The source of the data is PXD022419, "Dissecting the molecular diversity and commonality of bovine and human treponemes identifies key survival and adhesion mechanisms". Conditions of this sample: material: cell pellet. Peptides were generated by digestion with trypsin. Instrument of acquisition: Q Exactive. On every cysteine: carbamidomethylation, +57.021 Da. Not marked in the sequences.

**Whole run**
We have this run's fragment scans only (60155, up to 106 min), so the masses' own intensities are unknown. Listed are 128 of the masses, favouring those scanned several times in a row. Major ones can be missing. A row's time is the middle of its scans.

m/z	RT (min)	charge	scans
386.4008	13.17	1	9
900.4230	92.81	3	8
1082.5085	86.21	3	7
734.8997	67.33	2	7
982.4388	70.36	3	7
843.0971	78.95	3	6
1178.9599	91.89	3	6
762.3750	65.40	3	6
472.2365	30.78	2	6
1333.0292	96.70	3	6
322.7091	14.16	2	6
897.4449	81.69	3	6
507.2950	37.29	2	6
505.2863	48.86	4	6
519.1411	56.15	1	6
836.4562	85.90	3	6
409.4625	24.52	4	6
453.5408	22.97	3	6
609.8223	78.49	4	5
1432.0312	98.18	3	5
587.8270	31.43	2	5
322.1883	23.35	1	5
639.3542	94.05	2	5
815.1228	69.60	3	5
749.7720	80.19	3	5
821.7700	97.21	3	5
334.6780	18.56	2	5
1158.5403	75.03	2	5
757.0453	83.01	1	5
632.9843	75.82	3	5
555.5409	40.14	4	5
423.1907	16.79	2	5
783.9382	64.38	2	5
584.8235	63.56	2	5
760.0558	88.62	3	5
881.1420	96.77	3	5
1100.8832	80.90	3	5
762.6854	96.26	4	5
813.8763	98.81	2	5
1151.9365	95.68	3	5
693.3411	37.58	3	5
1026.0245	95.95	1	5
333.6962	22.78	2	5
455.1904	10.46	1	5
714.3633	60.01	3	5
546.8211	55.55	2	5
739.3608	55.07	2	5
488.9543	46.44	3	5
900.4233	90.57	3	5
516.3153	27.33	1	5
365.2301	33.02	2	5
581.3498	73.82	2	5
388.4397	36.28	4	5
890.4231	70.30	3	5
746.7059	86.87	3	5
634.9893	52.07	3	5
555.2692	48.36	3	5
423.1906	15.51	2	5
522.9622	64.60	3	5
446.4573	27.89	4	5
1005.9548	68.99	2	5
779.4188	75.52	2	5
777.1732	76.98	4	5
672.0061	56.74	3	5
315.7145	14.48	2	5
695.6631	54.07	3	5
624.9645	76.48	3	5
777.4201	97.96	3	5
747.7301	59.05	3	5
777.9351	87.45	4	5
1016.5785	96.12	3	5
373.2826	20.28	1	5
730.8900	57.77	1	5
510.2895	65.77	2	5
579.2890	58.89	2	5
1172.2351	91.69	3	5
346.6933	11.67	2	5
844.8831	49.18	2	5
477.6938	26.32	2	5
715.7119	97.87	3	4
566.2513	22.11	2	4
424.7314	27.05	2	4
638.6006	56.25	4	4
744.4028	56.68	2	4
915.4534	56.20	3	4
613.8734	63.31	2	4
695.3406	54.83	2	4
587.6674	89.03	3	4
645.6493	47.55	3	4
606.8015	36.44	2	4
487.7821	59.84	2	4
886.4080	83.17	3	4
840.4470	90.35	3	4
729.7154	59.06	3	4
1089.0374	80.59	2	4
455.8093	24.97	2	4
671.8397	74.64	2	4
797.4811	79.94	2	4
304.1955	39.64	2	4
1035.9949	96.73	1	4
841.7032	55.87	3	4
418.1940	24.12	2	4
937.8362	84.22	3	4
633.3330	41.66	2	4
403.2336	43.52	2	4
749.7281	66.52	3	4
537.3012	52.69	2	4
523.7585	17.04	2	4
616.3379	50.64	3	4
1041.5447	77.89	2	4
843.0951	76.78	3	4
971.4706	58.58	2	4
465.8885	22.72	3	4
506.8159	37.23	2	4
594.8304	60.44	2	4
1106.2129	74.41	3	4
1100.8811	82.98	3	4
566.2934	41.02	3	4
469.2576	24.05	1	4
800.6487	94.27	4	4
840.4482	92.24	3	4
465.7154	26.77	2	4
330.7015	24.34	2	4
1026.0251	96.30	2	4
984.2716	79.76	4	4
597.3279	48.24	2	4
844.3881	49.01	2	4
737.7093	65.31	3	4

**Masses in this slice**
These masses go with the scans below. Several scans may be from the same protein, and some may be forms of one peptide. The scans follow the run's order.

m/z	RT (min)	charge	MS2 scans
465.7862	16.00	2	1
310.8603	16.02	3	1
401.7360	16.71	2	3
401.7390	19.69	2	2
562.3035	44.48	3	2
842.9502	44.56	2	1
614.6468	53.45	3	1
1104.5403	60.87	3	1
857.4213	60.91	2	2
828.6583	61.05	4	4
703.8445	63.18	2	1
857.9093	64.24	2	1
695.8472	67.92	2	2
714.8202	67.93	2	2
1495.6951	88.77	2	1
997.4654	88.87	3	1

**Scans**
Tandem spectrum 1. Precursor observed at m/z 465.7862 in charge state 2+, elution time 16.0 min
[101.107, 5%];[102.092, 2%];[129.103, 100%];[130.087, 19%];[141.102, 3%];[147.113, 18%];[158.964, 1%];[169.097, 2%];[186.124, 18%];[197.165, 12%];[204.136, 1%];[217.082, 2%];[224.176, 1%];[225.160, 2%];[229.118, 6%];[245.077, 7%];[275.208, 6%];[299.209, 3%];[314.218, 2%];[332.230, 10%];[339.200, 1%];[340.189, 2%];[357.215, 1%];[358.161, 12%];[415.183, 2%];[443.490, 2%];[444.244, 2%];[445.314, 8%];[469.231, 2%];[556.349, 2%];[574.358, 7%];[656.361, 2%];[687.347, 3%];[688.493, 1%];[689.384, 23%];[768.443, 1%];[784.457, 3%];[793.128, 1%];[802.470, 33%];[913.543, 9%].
Peptide candidates:
1) KLDELGKK 0.99
Peaks accounted for: 147.113 [y_1] | 275.208 [y_2] | 332.230 [y_3] | 445.314 [y_4] | 574.358 [y_5] | 689.384 [y_6] | 802.470 [y_7] | 357.215 [b_3] | 656.361 [b_6] | 784.457 [b_7] | 129.103 [y_1-H2O] | 130.087 [y_1-NH3] | 314.218 [y_3-H2O] | 556.349 [y_5-H2O] | 224.176 [b_2-H2O] | 225.160 [b_2-NH3] | 339.200 [b_3-H2O] | 340.189 [b_3-NH3] | 469.231 [b_4-NH3] | 101.107 [a_1] | 186.124 [internal-GK] | 217.082 [internal-DE-CO] | 229.118 [internal-LD] | 245.077 [internal-DE] | 299.209 [internal-LGK] | 358.161 [internal-LDE] | 415.183 [internal-DELG]

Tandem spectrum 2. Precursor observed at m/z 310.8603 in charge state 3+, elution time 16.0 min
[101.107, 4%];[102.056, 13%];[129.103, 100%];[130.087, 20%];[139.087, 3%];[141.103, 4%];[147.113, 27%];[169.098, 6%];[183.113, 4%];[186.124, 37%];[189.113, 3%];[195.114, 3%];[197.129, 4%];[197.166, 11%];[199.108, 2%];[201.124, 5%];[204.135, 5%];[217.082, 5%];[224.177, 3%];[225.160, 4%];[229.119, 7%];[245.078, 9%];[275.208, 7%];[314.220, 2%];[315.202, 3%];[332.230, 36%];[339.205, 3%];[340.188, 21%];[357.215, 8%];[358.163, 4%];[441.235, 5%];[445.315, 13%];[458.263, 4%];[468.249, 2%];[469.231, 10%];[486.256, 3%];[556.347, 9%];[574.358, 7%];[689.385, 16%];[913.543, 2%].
Same neutral mass as scan 1, at another charge and at about the same time. The peaks in common include scan 1's b_3, y_1, y_2, y_3, y_4, y_5 and y_6.
Peptide candidates:
1) KLDELGKK 0.99
Peaks accounted for: 147.113 [y_1] | 275.208 [y_2] | 332.230 [y_3] | 445.315 [y_4] | 574.358 [y_5] | 689.385 [y_6] | 357.215 [b_3] | 486.256 [b_4] | 129.103 [y_1-H2O] | 130.087 [y_1-NH3] | 314.220 [y_3-H2O] | 315.202 [y_3-NH3] | 556.347 [y_5-H2O] | 224.177 [b_2-H2O] | 225.160 [b_2-NH3] | 339.205 [b_3-H2O] | 340.188 [b_3-NH3] | 468.249 [b_4-H2O] | 469.231 [b_4-NH3] | 101.107 [a_1] | 458.263 [a_4] | 186.124 [internal-GK] | 201.124 [internal-LD-CO] | 217.082 [internal-DE-CO] | 229.119 [internal-LD] | 245.078 [internal-DE] | 358.163 [internal-LDE] | 102.056 [Imm-E]

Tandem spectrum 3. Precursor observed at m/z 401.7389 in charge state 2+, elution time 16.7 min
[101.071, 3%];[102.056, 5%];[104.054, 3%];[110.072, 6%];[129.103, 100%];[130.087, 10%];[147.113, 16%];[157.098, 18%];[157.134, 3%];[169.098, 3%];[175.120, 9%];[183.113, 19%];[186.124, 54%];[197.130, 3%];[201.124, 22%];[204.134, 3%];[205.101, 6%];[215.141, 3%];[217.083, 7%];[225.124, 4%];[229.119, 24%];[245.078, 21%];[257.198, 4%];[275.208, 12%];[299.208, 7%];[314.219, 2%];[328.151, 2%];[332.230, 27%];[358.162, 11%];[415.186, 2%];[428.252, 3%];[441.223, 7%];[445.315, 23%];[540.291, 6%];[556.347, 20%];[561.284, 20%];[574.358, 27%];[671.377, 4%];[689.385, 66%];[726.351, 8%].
Relative to scan 1, this peptide measures about 128.09 Da lighter. Shared peaks include that scan's y_1, y_2, y_3, y_4, y_5 and y_6. Moved by the same mass: scan 1's b_3 to 229.119 (b_2 here).
Peptide candidates:
1) LDELGKK 0.99
Peaks accounted for: 147.113 [y_1] | 275.208 [y_2] | 332.230 [y_3] | 445.315 [y_4] | 574.358 [y_5] | 689.385 [y_6] | 229.119 [b_2] | 358.162 [b_3] | 129.103 [y_1-H2O] | 130.087 [y_1-NH3] | 257.198 [y_2-H2O] | 314.219 [y_3-H2O] | 556.347 [y_5-H2O] | 671.377 [y_6-H2O] | 201.124 [a_2] | 186.124 [internal-GK] | 217.083 [internal-DE-CO] | 245.078 [internal-DE] | 299.208 [internal-LGK] | 415.186 [internal-DELG] | 428.252 [internal-ELGK] | 102.056 [Imm-E]

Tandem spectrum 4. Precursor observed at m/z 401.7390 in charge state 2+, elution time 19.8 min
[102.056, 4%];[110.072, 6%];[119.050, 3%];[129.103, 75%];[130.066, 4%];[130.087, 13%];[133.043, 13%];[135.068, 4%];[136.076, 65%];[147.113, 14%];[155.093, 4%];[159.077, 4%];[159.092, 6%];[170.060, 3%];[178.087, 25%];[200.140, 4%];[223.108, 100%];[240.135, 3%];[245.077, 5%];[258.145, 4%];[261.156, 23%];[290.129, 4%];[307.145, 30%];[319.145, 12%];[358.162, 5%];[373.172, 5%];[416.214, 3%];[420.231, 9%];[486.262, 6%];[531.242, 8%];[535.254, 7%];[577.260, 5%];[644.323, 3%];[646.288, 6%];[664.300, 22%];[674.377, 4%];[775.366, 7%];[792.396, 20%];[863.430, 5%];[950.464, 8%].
Peptide candidates:
1) KLDELGK 0.45
2) KEILDGK 0.30
Peaks accounted for (top candidate): 147.113 [y_1] | 674.377 [y_6] | 486.262 [b_4] | 129.103 [y_1-H2O] | 130.087 [y_1-NH3] | 102.056 [Imm-E]
Likely interfering peptide: SYSAKEDICK (3+, m/z 400.86): 307.145 [y_2] | 420.231 [y_3] | 535.254 [y_4] | 664.300 [y_5] | 792.396 [y_6] | 863.430 [y_7] | 950.464 [y_8]

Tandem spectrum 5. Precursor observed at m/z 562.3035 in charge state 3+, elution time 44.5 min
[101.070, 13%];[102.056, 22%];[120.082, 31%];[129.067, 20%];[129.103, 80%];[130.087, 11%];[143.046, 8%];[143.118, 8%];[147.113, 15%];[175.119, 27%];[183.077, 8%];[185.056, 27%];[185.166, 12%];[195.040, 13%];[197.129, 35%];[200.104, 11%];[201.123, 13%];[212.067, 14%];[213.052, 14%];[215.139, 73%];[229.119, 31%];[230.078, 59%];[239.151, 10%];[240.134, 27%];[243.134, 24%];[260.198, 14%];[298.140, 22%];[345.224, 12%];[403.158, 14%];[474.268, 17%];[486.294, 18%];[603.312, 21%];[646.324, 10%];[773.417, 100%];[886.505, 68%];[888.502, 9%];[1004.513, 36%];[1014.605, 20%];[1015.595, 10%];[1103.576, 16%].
Peptide candidates:
1) DNLEAQKIGLEEAVR 0.99
Peaks accounted for: 175.119 [y_1] | 345.224 [y_3] | 474.268 [y_4] | 603.312 [y_5] | 773.417 [y_7] | 886.505 [y_8] | 1014.605 [y_9] | 230.078 [b_2] | 212.067 [b_2-H2O] | 213.052 [b_2-NH3] | 101.070 [Imm-Q] | 102.056 [Imm-E]

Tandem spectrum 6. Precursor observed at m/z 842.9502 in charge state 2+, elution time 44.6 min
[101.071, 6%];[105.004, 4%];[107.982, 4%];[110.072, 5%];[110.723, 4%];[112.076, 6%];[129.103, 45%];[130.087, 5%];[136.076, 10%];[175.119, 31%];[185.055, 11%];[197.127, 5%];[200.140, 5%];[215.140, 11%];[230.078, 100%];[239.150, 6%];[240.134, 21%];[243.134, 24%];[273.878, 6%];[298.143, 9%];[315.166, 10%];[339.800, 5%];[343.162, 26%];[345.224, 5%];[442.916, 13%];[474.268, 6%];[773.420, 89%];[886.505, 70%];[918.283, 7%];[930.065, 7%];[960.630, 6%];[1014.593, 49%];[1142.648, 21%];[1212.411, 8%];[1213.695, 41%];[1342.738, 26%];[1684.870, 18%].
The same neutral mass as scan 5, in a different charge state and at about the same time. Shared peaks include that scan's b_2, y_1, y_3, y_4, y_7, y_8 and y_9.
Peptide candidates:
1) DNLEAQKIGLEEAVR 0.99
Peaks accounted for: 175.119 [y_1] | 345.224 [y_3] | 474.268 [y_4] | 773.420 [y_7] | 886.505 [y_8] | 1014.593 [y_9] | 1142.648 [y_10] | 1213.695 [y_11] | 1342.738 [y_12] | 230.078 [b_2] | 343.162 [b_3] | 315.166 [a_3] | 215.140 [internal-LE-CO] | 243.134 [internal-LE] | 101.071 [Imm-Q]

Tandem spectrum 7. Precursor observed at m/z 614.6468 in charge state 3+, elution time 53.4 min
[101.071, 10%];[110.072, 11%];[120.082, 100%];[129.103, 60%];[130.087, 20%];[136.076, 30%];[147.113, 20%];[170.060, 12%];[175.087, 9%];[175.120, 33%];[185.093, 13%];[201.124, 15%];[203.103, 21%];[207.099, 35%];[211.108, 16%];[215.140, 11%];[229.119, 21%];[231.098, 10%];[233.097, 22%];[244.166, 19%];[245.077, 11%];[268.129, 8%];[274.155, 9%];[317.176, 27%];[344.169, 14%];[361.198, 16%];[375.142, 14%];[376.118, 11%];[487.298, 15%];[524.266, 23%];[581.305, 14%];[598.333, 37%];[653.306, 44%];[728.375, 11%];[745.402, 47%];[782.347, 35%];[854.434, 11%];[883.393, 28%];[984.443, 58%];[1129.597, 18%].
Peptide candidates:
1) KGLNGQFLTTEEYWR 0.99
Peaks accounted for: 175.120 [y_1] | 361.198 [y_2] | 524.266 [y_3] | 653.306 [y_4] | 782.347 [y_5] | 883.393 [y_6] | 984.443 [y_7] | 598.333 [b_6] | 745.402 [b_7] | 344.169 [y_2-NH3] | 581.305 [b_6-NH3] | 728.375 [b_7-NH3] | 185.093 [internal-TT-H2O] | 203.103 [internal-TT] | 215.140 [internal-LT] | 231.098 [internal-TE] | 101.071 [Imm-Q] | 120.082 [Imm-F] | 136.076 [Imm-Y]

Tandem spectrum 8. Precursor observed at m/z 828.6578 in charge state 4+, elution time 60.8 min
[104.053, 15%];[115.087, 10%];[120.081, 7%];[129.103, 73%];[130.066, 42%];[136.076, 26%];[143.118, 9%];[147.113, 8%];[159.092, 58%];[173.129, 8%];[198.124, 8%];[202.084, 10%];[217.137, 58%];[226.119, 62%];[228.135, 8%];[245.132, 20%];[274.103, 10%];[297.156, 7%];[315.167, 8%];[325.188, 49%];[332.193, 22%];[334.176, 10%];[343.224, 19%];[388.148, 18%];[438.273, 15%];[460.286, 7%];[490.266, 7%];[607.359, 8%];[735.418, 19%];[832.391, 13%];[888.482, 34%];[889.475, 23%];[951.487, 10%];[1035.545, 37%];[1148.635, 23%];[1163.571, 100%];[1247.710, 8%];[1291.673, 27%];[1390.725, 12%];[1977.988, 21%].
Peptide candidates:
1) MLYGLGDGLNNWSINSADVKPDTDGAFKGQK 0.90
Peaks accounted for: 147.113 [y_1] | 332.193 [y_3] | 460.286 [y_4] | 607.359 [y_5] | 735.418 [y_7] | 951.487 [y_9] | 1163.571 [y_11] | 1291.673 [y_12] | 1390.725 [y_13] | 1977.988 [y_19] | 245.132 [b_2] | 129.103 [y_1-H2O] | 315.167 [y_3-NH3] | 217.137 [a_2] | 202.084 [internal-NS] | 228.135 [internal-LN] | 274.103 [internal-SAD] | 334.176 [internal-LYG] | 388.148 [internal-NSAD] | 104.053 [Imm-M] | 120.081 [Imm-F] | 136.076 [Imm-Y] | 159.092 [Imm-W]
Likely interfering peptide: ALPQVIFPSTINATGK (2+, m/z 828.97): 490.266 [y_5] | 888.482 [y_9] | 1035.545 [y_10] | 1148.635 [y_11]

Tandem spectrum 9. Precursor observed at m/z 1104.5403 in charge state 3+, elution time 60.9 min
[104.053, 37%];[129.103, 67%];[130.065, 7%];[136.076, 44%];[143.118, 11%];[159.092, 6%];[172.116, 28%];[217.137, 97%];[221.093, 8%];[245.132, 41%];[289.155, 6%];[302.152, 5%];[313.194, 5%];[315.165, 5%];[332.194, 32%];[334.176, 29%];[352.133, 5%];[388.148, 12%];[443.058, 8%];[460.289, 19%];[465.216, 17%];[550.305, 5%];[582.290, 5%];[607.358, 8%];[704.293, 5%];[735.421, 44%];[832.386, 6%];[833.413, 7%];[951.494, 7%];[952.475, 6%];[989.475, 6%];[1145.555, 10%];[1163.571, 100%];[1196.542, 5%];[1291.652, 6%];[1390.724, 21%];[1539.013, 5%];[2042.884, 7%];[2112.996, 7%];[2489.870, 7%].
Same neutral mass as scan 8, in a different charge state and at about the same time. The peaks in common include that scan's b_2, y_3, y_4, y_5, y_7, y_9, y_11 and y_13.
Peptide candidates:
1) MLYGLGDGLNNWSINSADVKPDTDGAFKGQK 0.90
Peaks accounted for: 332.194 [y_3] | 460.289 [y_4] | 607.358 [y_5] | 735.421 [y_7] | 951.494 [y_9] | 1163.571 [y_11] | 582.290 [y_11^2] | 1390.724 [y_13] | 245.132 [b_2] | 465.216 [b_4] | 129.103 [y_1-H2O] | 315.165 [y_3-NH3] | 833.413 [y_8-NH3] | 1145.555 [y_11-H2O] | 217.137 [a_2] | 221.093 [internal-YG] | 334.176 [internal-LYG] | 388.148 [internal-NSAD] | 104.053 [Imm-M] | 136.076 [Imm-Y] | 159.092 [Imm-W]

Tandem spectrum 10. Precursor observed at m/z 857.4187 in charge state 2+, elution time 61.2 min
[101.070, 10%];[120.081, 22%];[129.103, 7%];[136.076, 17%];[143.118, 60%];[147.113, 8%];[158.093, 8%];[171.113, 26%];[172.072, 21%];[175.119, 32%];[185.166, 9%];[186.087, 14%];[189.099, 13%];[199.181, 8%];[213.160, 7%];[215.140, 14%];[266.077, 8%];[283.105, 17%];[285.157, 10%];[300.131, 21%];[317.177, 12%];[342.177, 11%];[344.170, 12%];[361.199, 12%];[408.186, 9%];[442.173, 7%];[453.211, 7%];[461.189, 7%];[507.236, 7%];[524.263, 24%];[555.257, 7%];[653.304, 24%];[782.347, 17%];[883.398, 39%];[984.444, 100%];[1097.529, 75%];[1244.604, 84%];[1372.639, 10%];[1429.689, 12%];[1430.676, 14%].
Compared with scan 7, this peptide measures about 128.10 Da lighter. Recurring here: scan 7's y_1, y_2, y_3, y_4, y_5, y_6 and y_7.
Peptide candidates:
1) GLNGQFLTTEEYWR 0.99
Peaks accounted for: 175.119 [y_1] | 361.199 [y_2] | 524.263 [y_3] | 653.304 [y_4] | 782.347 [y_5] | 883.398 [y_6] | 984.444 [y_7] | 1097.529 [y_8] | 1244.604 [y_9] | 1429.689 [y_11] | 171.113 [b_2] | 285.157 [b_3] | 342.177 [b_4] | 158.093 [y_1-NH3] | 344.170 [y_2-NH3] | 507.236 [y_3-NH3] | 453.211 [b_5-NH3] | 143.118 [a_2] | 172.072 [internal-NG] | 186.087 [internal-GQ] | 215.140 [internal-LT] | 300.131 [internal-NGQ] | 461.189 [internal-TTEE] | 101.070 [Imm-Q] | 120.081 [Imm-F] | 136.076 [Imm-Y]

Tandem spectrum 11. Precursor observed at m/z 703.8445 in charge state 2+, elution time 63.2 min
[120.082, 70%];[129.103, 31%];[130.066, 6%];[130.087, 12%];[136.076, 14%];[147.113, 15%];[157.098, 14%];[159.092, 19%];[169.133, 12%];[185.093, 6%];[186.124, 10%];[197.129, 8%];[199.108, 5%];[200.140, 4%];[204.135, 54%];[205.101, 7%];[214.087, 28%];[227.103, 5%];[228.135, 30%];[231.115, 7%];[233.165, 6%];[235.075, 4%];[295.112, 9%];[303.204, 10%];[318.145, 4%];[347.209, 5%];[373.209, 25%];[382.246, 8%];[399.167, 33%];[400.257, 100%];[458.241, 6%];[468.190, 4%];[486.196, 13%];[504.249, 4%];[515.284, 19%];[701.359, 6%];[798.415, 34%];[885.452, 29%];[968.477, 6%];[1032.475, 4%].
Peptide candidates:
1) GGLFM(+15.99)SPWDPVGK 0.99
Peaks accounted for: 147.113 [y_1] | 204.135 [y_2] | 303.204 [y_3] | 400.257 [y_4] | 515.284 [y_5] | 701.359 [y_6] | 798.415 [y_7] | 885.452 [y_8] | 1032.475 [y_9] | 228.135 [b_3] | 129.103 [y_1-H2O] | 130.087 [y_1-NH3] | 186.124 [y_2-H2O] | 382.246 [y_4-H2O] | 458.241 [b_5-CH4SO] | 200.140 [a_3] | 157.098 [internal-VG] | 169.133 [internal-PV-CO] | 185.093 [internal-SP] | 197.129 [internal-PV] | 235.075 [internal-M(+15.99)S] | 295.112 [internal-FM(+15.99)] | 399.167 [internal-PWD] | 486.196 [internal-SPWD] | 120.082 [Imm-F] | 159.092 [Imm-W]

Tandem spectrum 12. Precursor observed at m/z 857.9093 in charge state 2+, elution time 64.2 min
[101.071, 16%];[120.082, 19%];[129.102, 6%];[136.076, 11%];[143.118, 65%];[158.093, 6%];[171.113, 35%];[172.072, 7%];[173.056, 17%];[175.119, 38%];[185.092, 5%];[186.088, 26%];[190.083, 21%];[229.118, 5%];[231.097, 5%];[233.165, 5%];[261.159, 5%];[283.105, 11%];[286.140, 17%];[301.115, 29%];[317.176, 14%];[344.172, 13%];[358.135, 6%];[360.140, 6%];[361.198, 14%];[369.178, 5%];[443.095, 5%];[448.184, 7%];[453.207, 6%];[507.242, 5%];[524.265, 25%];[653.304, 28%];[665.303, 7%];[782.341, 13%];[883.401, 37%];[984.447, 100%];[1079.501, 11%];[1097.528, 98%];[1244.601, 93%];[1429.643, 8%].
Against scan 10, this peptide measures about 0.98 Da heavier. Shared peaks include that scan's y_2, y_3, y_4, y_5, y_6, y_7, y_8 and y_9. Moved by the same mass: scan 10's b_3 to 286.140.
Peptide candidates:
1) GLN(+0.98)GQFLTTEEYWR 0.99
Peaks accounted for: 175.119 [y_1] | 361.198 [y_2] | 524.265 [y_3] | 653.304 [y_4] | 782.341 [y_5] | 883.401 [y_6] | 984.447 [y_7] | 1097.528 [y_8] | 1244.601 [y_9] | 171.113 [b_2] | 286.140 [b_3] | 158.093 [y_1-NH3] | 344.172 [y_2-NH3] | 507.242 [y_3-NH3] | 453.207 [b_5-H2O] | 143.118 [a_2] | 173.056 [internal-N(+0.98)G] | 186.088 [internal-GQ] | 229.118 [internal-LN(+0.98)] | 231.097 [internal-TE] | 233.165 [internal-FL-CO] | 261.159 [internal-FL] | 301.115 [internal-N(+0.98)GQ] | 360.140 [internal-TEE] | 448.184 [internal-N(+0.98)GQF] | 101.071 [Imm-Q] | 120.082 [Imm-F] | 136.076 [Imm-Y]

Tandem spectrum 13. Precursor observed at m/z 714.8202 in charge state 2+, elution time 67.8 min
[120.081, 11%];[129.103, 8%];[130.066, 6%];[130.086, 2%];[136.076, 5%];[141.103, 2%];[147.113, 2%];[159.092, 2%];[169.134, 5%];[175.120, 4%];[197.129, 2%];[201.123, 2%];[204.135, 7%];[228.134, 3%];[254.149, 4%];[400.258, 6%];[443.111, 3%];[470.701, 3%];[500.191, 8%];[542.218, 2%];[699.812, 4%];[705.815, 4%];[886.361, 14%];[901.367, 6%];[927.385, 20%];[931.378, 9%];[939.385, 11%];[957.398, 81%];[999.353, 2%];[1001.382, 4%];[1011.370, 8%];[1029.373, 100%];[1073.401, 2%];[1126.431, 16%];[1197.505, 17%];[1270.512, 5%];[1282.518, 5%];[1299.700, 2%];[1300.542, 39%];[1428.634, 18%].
Peptide candidates: unknown

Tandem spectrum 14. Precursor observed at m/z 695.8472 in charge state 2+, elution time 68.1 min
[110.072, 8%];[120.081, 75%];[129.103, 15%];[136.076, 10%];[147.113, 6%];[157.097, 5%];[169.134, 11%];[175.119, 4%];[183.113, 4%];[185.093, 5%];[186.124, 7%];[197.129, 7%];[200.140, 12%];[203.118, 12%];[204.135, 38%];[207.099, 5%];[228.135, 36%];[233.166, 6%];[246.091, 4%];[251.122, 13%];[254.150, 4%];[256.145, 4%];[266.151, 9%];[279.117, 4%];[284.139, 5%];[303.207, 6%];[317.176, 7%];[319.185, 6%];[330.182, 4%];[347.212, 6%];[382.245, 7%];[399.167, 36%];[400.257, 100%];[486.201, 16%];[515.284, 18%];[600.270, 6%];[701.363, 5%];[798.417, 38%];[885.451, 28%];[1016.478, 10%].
Compared with scan 11, the neutral mass is about 15.99 Da lighter. Recurring here: scan 11's y_1, y_2, y_3, y_4, y_5, y_6, y_7 and y_8.
Peptide candidates:
1) GGLFMSPWDPVGK 0.99
Peaks accounted for: 147.113 [y_1] | 204.135 [y_2] | 303.207 [y_3] | 400.257 [y_4] | 515.284 [y_5] | 701.363 [y_6] | 798.417 [y_7] | 885.451 [y_8] | 228.135 [b_3] | 129.103 [y_1-H2O] | 186.124 [y_2-H2O] | 382.245 [y_4-H2O] | 200.140 [a_3] | 157.097 [internal-VG] | 169.134 [internal-PV-CO] | 185.093 [internal-SP] | 197.129 [internal-PV] | 251.122 [internal-FM-CO] | 254.150 [internal-PVG] | 256.145 [internal-PW-CO] | 279.117 [internal-FM] | 284.139 [internal-PW] | 399.167 [internal-PWD] | 486.201 [internal-SPWD] | 120.081 [Imm-F]

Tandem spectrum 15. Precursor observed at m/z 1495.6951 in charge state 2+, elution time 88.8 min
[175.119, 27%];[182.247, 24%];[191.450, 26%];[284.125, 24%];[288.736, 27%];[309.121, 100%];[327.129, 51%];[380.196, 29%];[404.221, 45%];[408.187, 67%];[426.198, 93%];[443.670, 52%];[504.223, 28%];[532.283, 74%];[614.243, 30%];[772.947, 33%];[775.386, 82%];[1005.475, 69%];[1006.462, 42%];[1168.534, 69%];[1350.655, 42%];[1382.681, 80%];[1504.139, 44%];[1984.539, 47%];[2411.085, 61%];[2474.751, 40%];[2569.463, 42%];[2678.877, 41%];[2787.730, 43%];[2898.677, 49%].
Peptide candidates:
1) ANGTVYQGNPADYAWTLYTEGWGAGATR 0.90
Peaks accounted for: 175.119 [y_1] | 404.221 [y_4] | 532.283 [y_6] | 775.386 [y_8] | 1005.475 [y_10] | 1168.534 [y_11] | 1382.681 [y_13] | 327.129 [b_4-NH3] | 426.198 [b_5-NH3] | 284.125 [internal-PAD]

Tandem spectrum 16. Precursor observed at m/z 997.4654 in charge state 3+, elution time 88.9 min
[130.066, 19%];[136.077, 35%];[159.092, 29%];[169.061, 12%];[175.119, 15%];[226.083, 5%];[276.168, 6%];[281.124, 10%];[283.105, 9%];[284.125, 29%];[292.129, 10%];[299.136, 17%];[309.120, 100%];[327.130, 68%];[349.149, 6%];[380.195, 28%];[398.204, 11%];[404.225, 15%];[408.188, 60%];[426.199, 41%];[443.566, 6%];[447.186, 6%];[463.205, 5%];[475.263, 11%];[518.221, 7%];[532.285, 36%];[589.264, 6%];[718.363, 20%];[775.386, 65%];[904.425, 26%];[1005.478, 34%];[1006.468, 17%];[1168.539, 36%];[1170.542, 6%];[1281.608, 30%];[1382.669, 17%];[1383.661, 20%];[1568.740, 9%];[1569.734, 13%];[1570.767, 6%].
The same neutral mass as scan 15, in a different charge state and at about the same time. The peaks in common include scan 15's y_1, y_4, y_6, y_8, y_10, y_11 and y_13.
Peptide candidates:
1) ANGTVYQGNPADYAWTLYTEGWGAGATR 0.90
Peaks accounted for: 175.119 [y_1] | 276.168 [y_2] | 404.225 [y_4] | 475.263 [y_5] | 532.285 [y_6] | 718.363 [y_7] | 775.386 [y_8] | 904.425 [y_9] | 1005.478 [y_10] | 1168.539 [y_11] | 1382.669 [y_13] | 1568.740 [y_14] | 169.061 [b_2-NH3] | 226.083 [b_3-NH3] | 327.130 [b_4-NH3] | 426.199 [b_5-NH3] | 589.264 [b_6-NH3] | 284.125 [internal-PAD] | 292.129 [internal-YQ] | 349.149 [internal-YQG] | 447.186 [internal-PADY] | 518.221 [internal-PADYA] | 136.077 [Imm-Y] | 159.092 [Imm-W] | 1383.661 [y_13 M+1] | 1569.734 [y_14 M+1]

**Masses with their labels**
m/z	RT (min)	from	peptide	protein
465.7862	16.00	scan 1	KLDELGKK	Solute-binding protein family 5 domain-containing protein (A0A0B7GZT4)
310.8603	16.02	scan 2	KLDELGKK	Solute-binding protein family 5 domain-containing protein (A0A0B7GZT4)
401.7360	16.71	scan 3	LDELGKK	Solute-binding protein family 5 domain-containing protein (A0A0B7GZT4)
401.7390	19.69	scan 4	KLDELGK (only a guess)	Solute-binding protein family 5 domain-containing protein (A0A0B7GZT4), if the peptide is right
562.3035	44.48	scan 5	DNLEAQKIGLEEAVR	Solute-binding protein family 5 domain-containing protein (A0A0B7GZT4)
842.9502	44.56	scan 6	DNLEAQKIGLEEAVR	Solute-binding protein family 5 domain-containing protein (A0A0B7GZT4)
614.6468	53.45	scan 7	KGLNGQFLTTEEYWR	Solute-binding protein family 5 domain-containing protein (A0A0B7GZT4)
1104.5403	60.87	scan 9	MLYGLGDGLNNWSINSADVKPDTDGAFKGQK	Solute-binding protein family 5 domain-containing protein (A0A0B7GZT4)
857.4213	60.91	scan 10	GLNGQFLTTEEYWR	Solute-binding protein family 5 domain-containing protein (A0A0B7GZT4)
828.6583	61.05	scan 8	MLYGLGDGLNNWSINSADVKPDTDGAFKGQK	Solute-binding protein family 5 domain-containing protein (A0A0B7GZT4)
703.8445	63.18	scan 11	GGLFM(+15.99)SPWDPVGK	Solute-binding protein family 5 domain-containing protein (A0A0B7GZT4)
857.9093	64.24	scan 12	GLN(+0.98)GQFLTTEEYWR	Solute-binding protein family 5 domain-containing protein (A0A0B7GZT4)
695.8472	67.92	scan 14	GGLFMSPWDPVGK	Solute-binding protein family 5 domain-containing protein (A0A0B7GZT4)
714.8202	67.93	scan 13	unlabelled	-
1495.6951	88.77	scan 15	ANGTVYQGNPADYAWTLYTEGWGAGATR	Solute-binding protein family 5 domain-containing protein (A0A0B7GZT4)
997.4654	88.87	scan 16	ANGTVYQGNPADYAWTLYTEGWGAGATR	Solute-binding protein family 5 domain-containing protein (A0A0B7GZT4)

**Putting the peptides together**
- Scans 1, 2, 3, 5, 6, 7, 8, 9, 10, 11, 12, 14, 15 and 16: 8 peptides of Solute-binding protein family 5 domain-containing protein (TPHV1_70020, A0A0B7GZT4, Treponema phagedenis). These scans cover residues 264-291, 324-360, 381-411 and 422-434 of its 860 residues. Scan 4 may belong here too.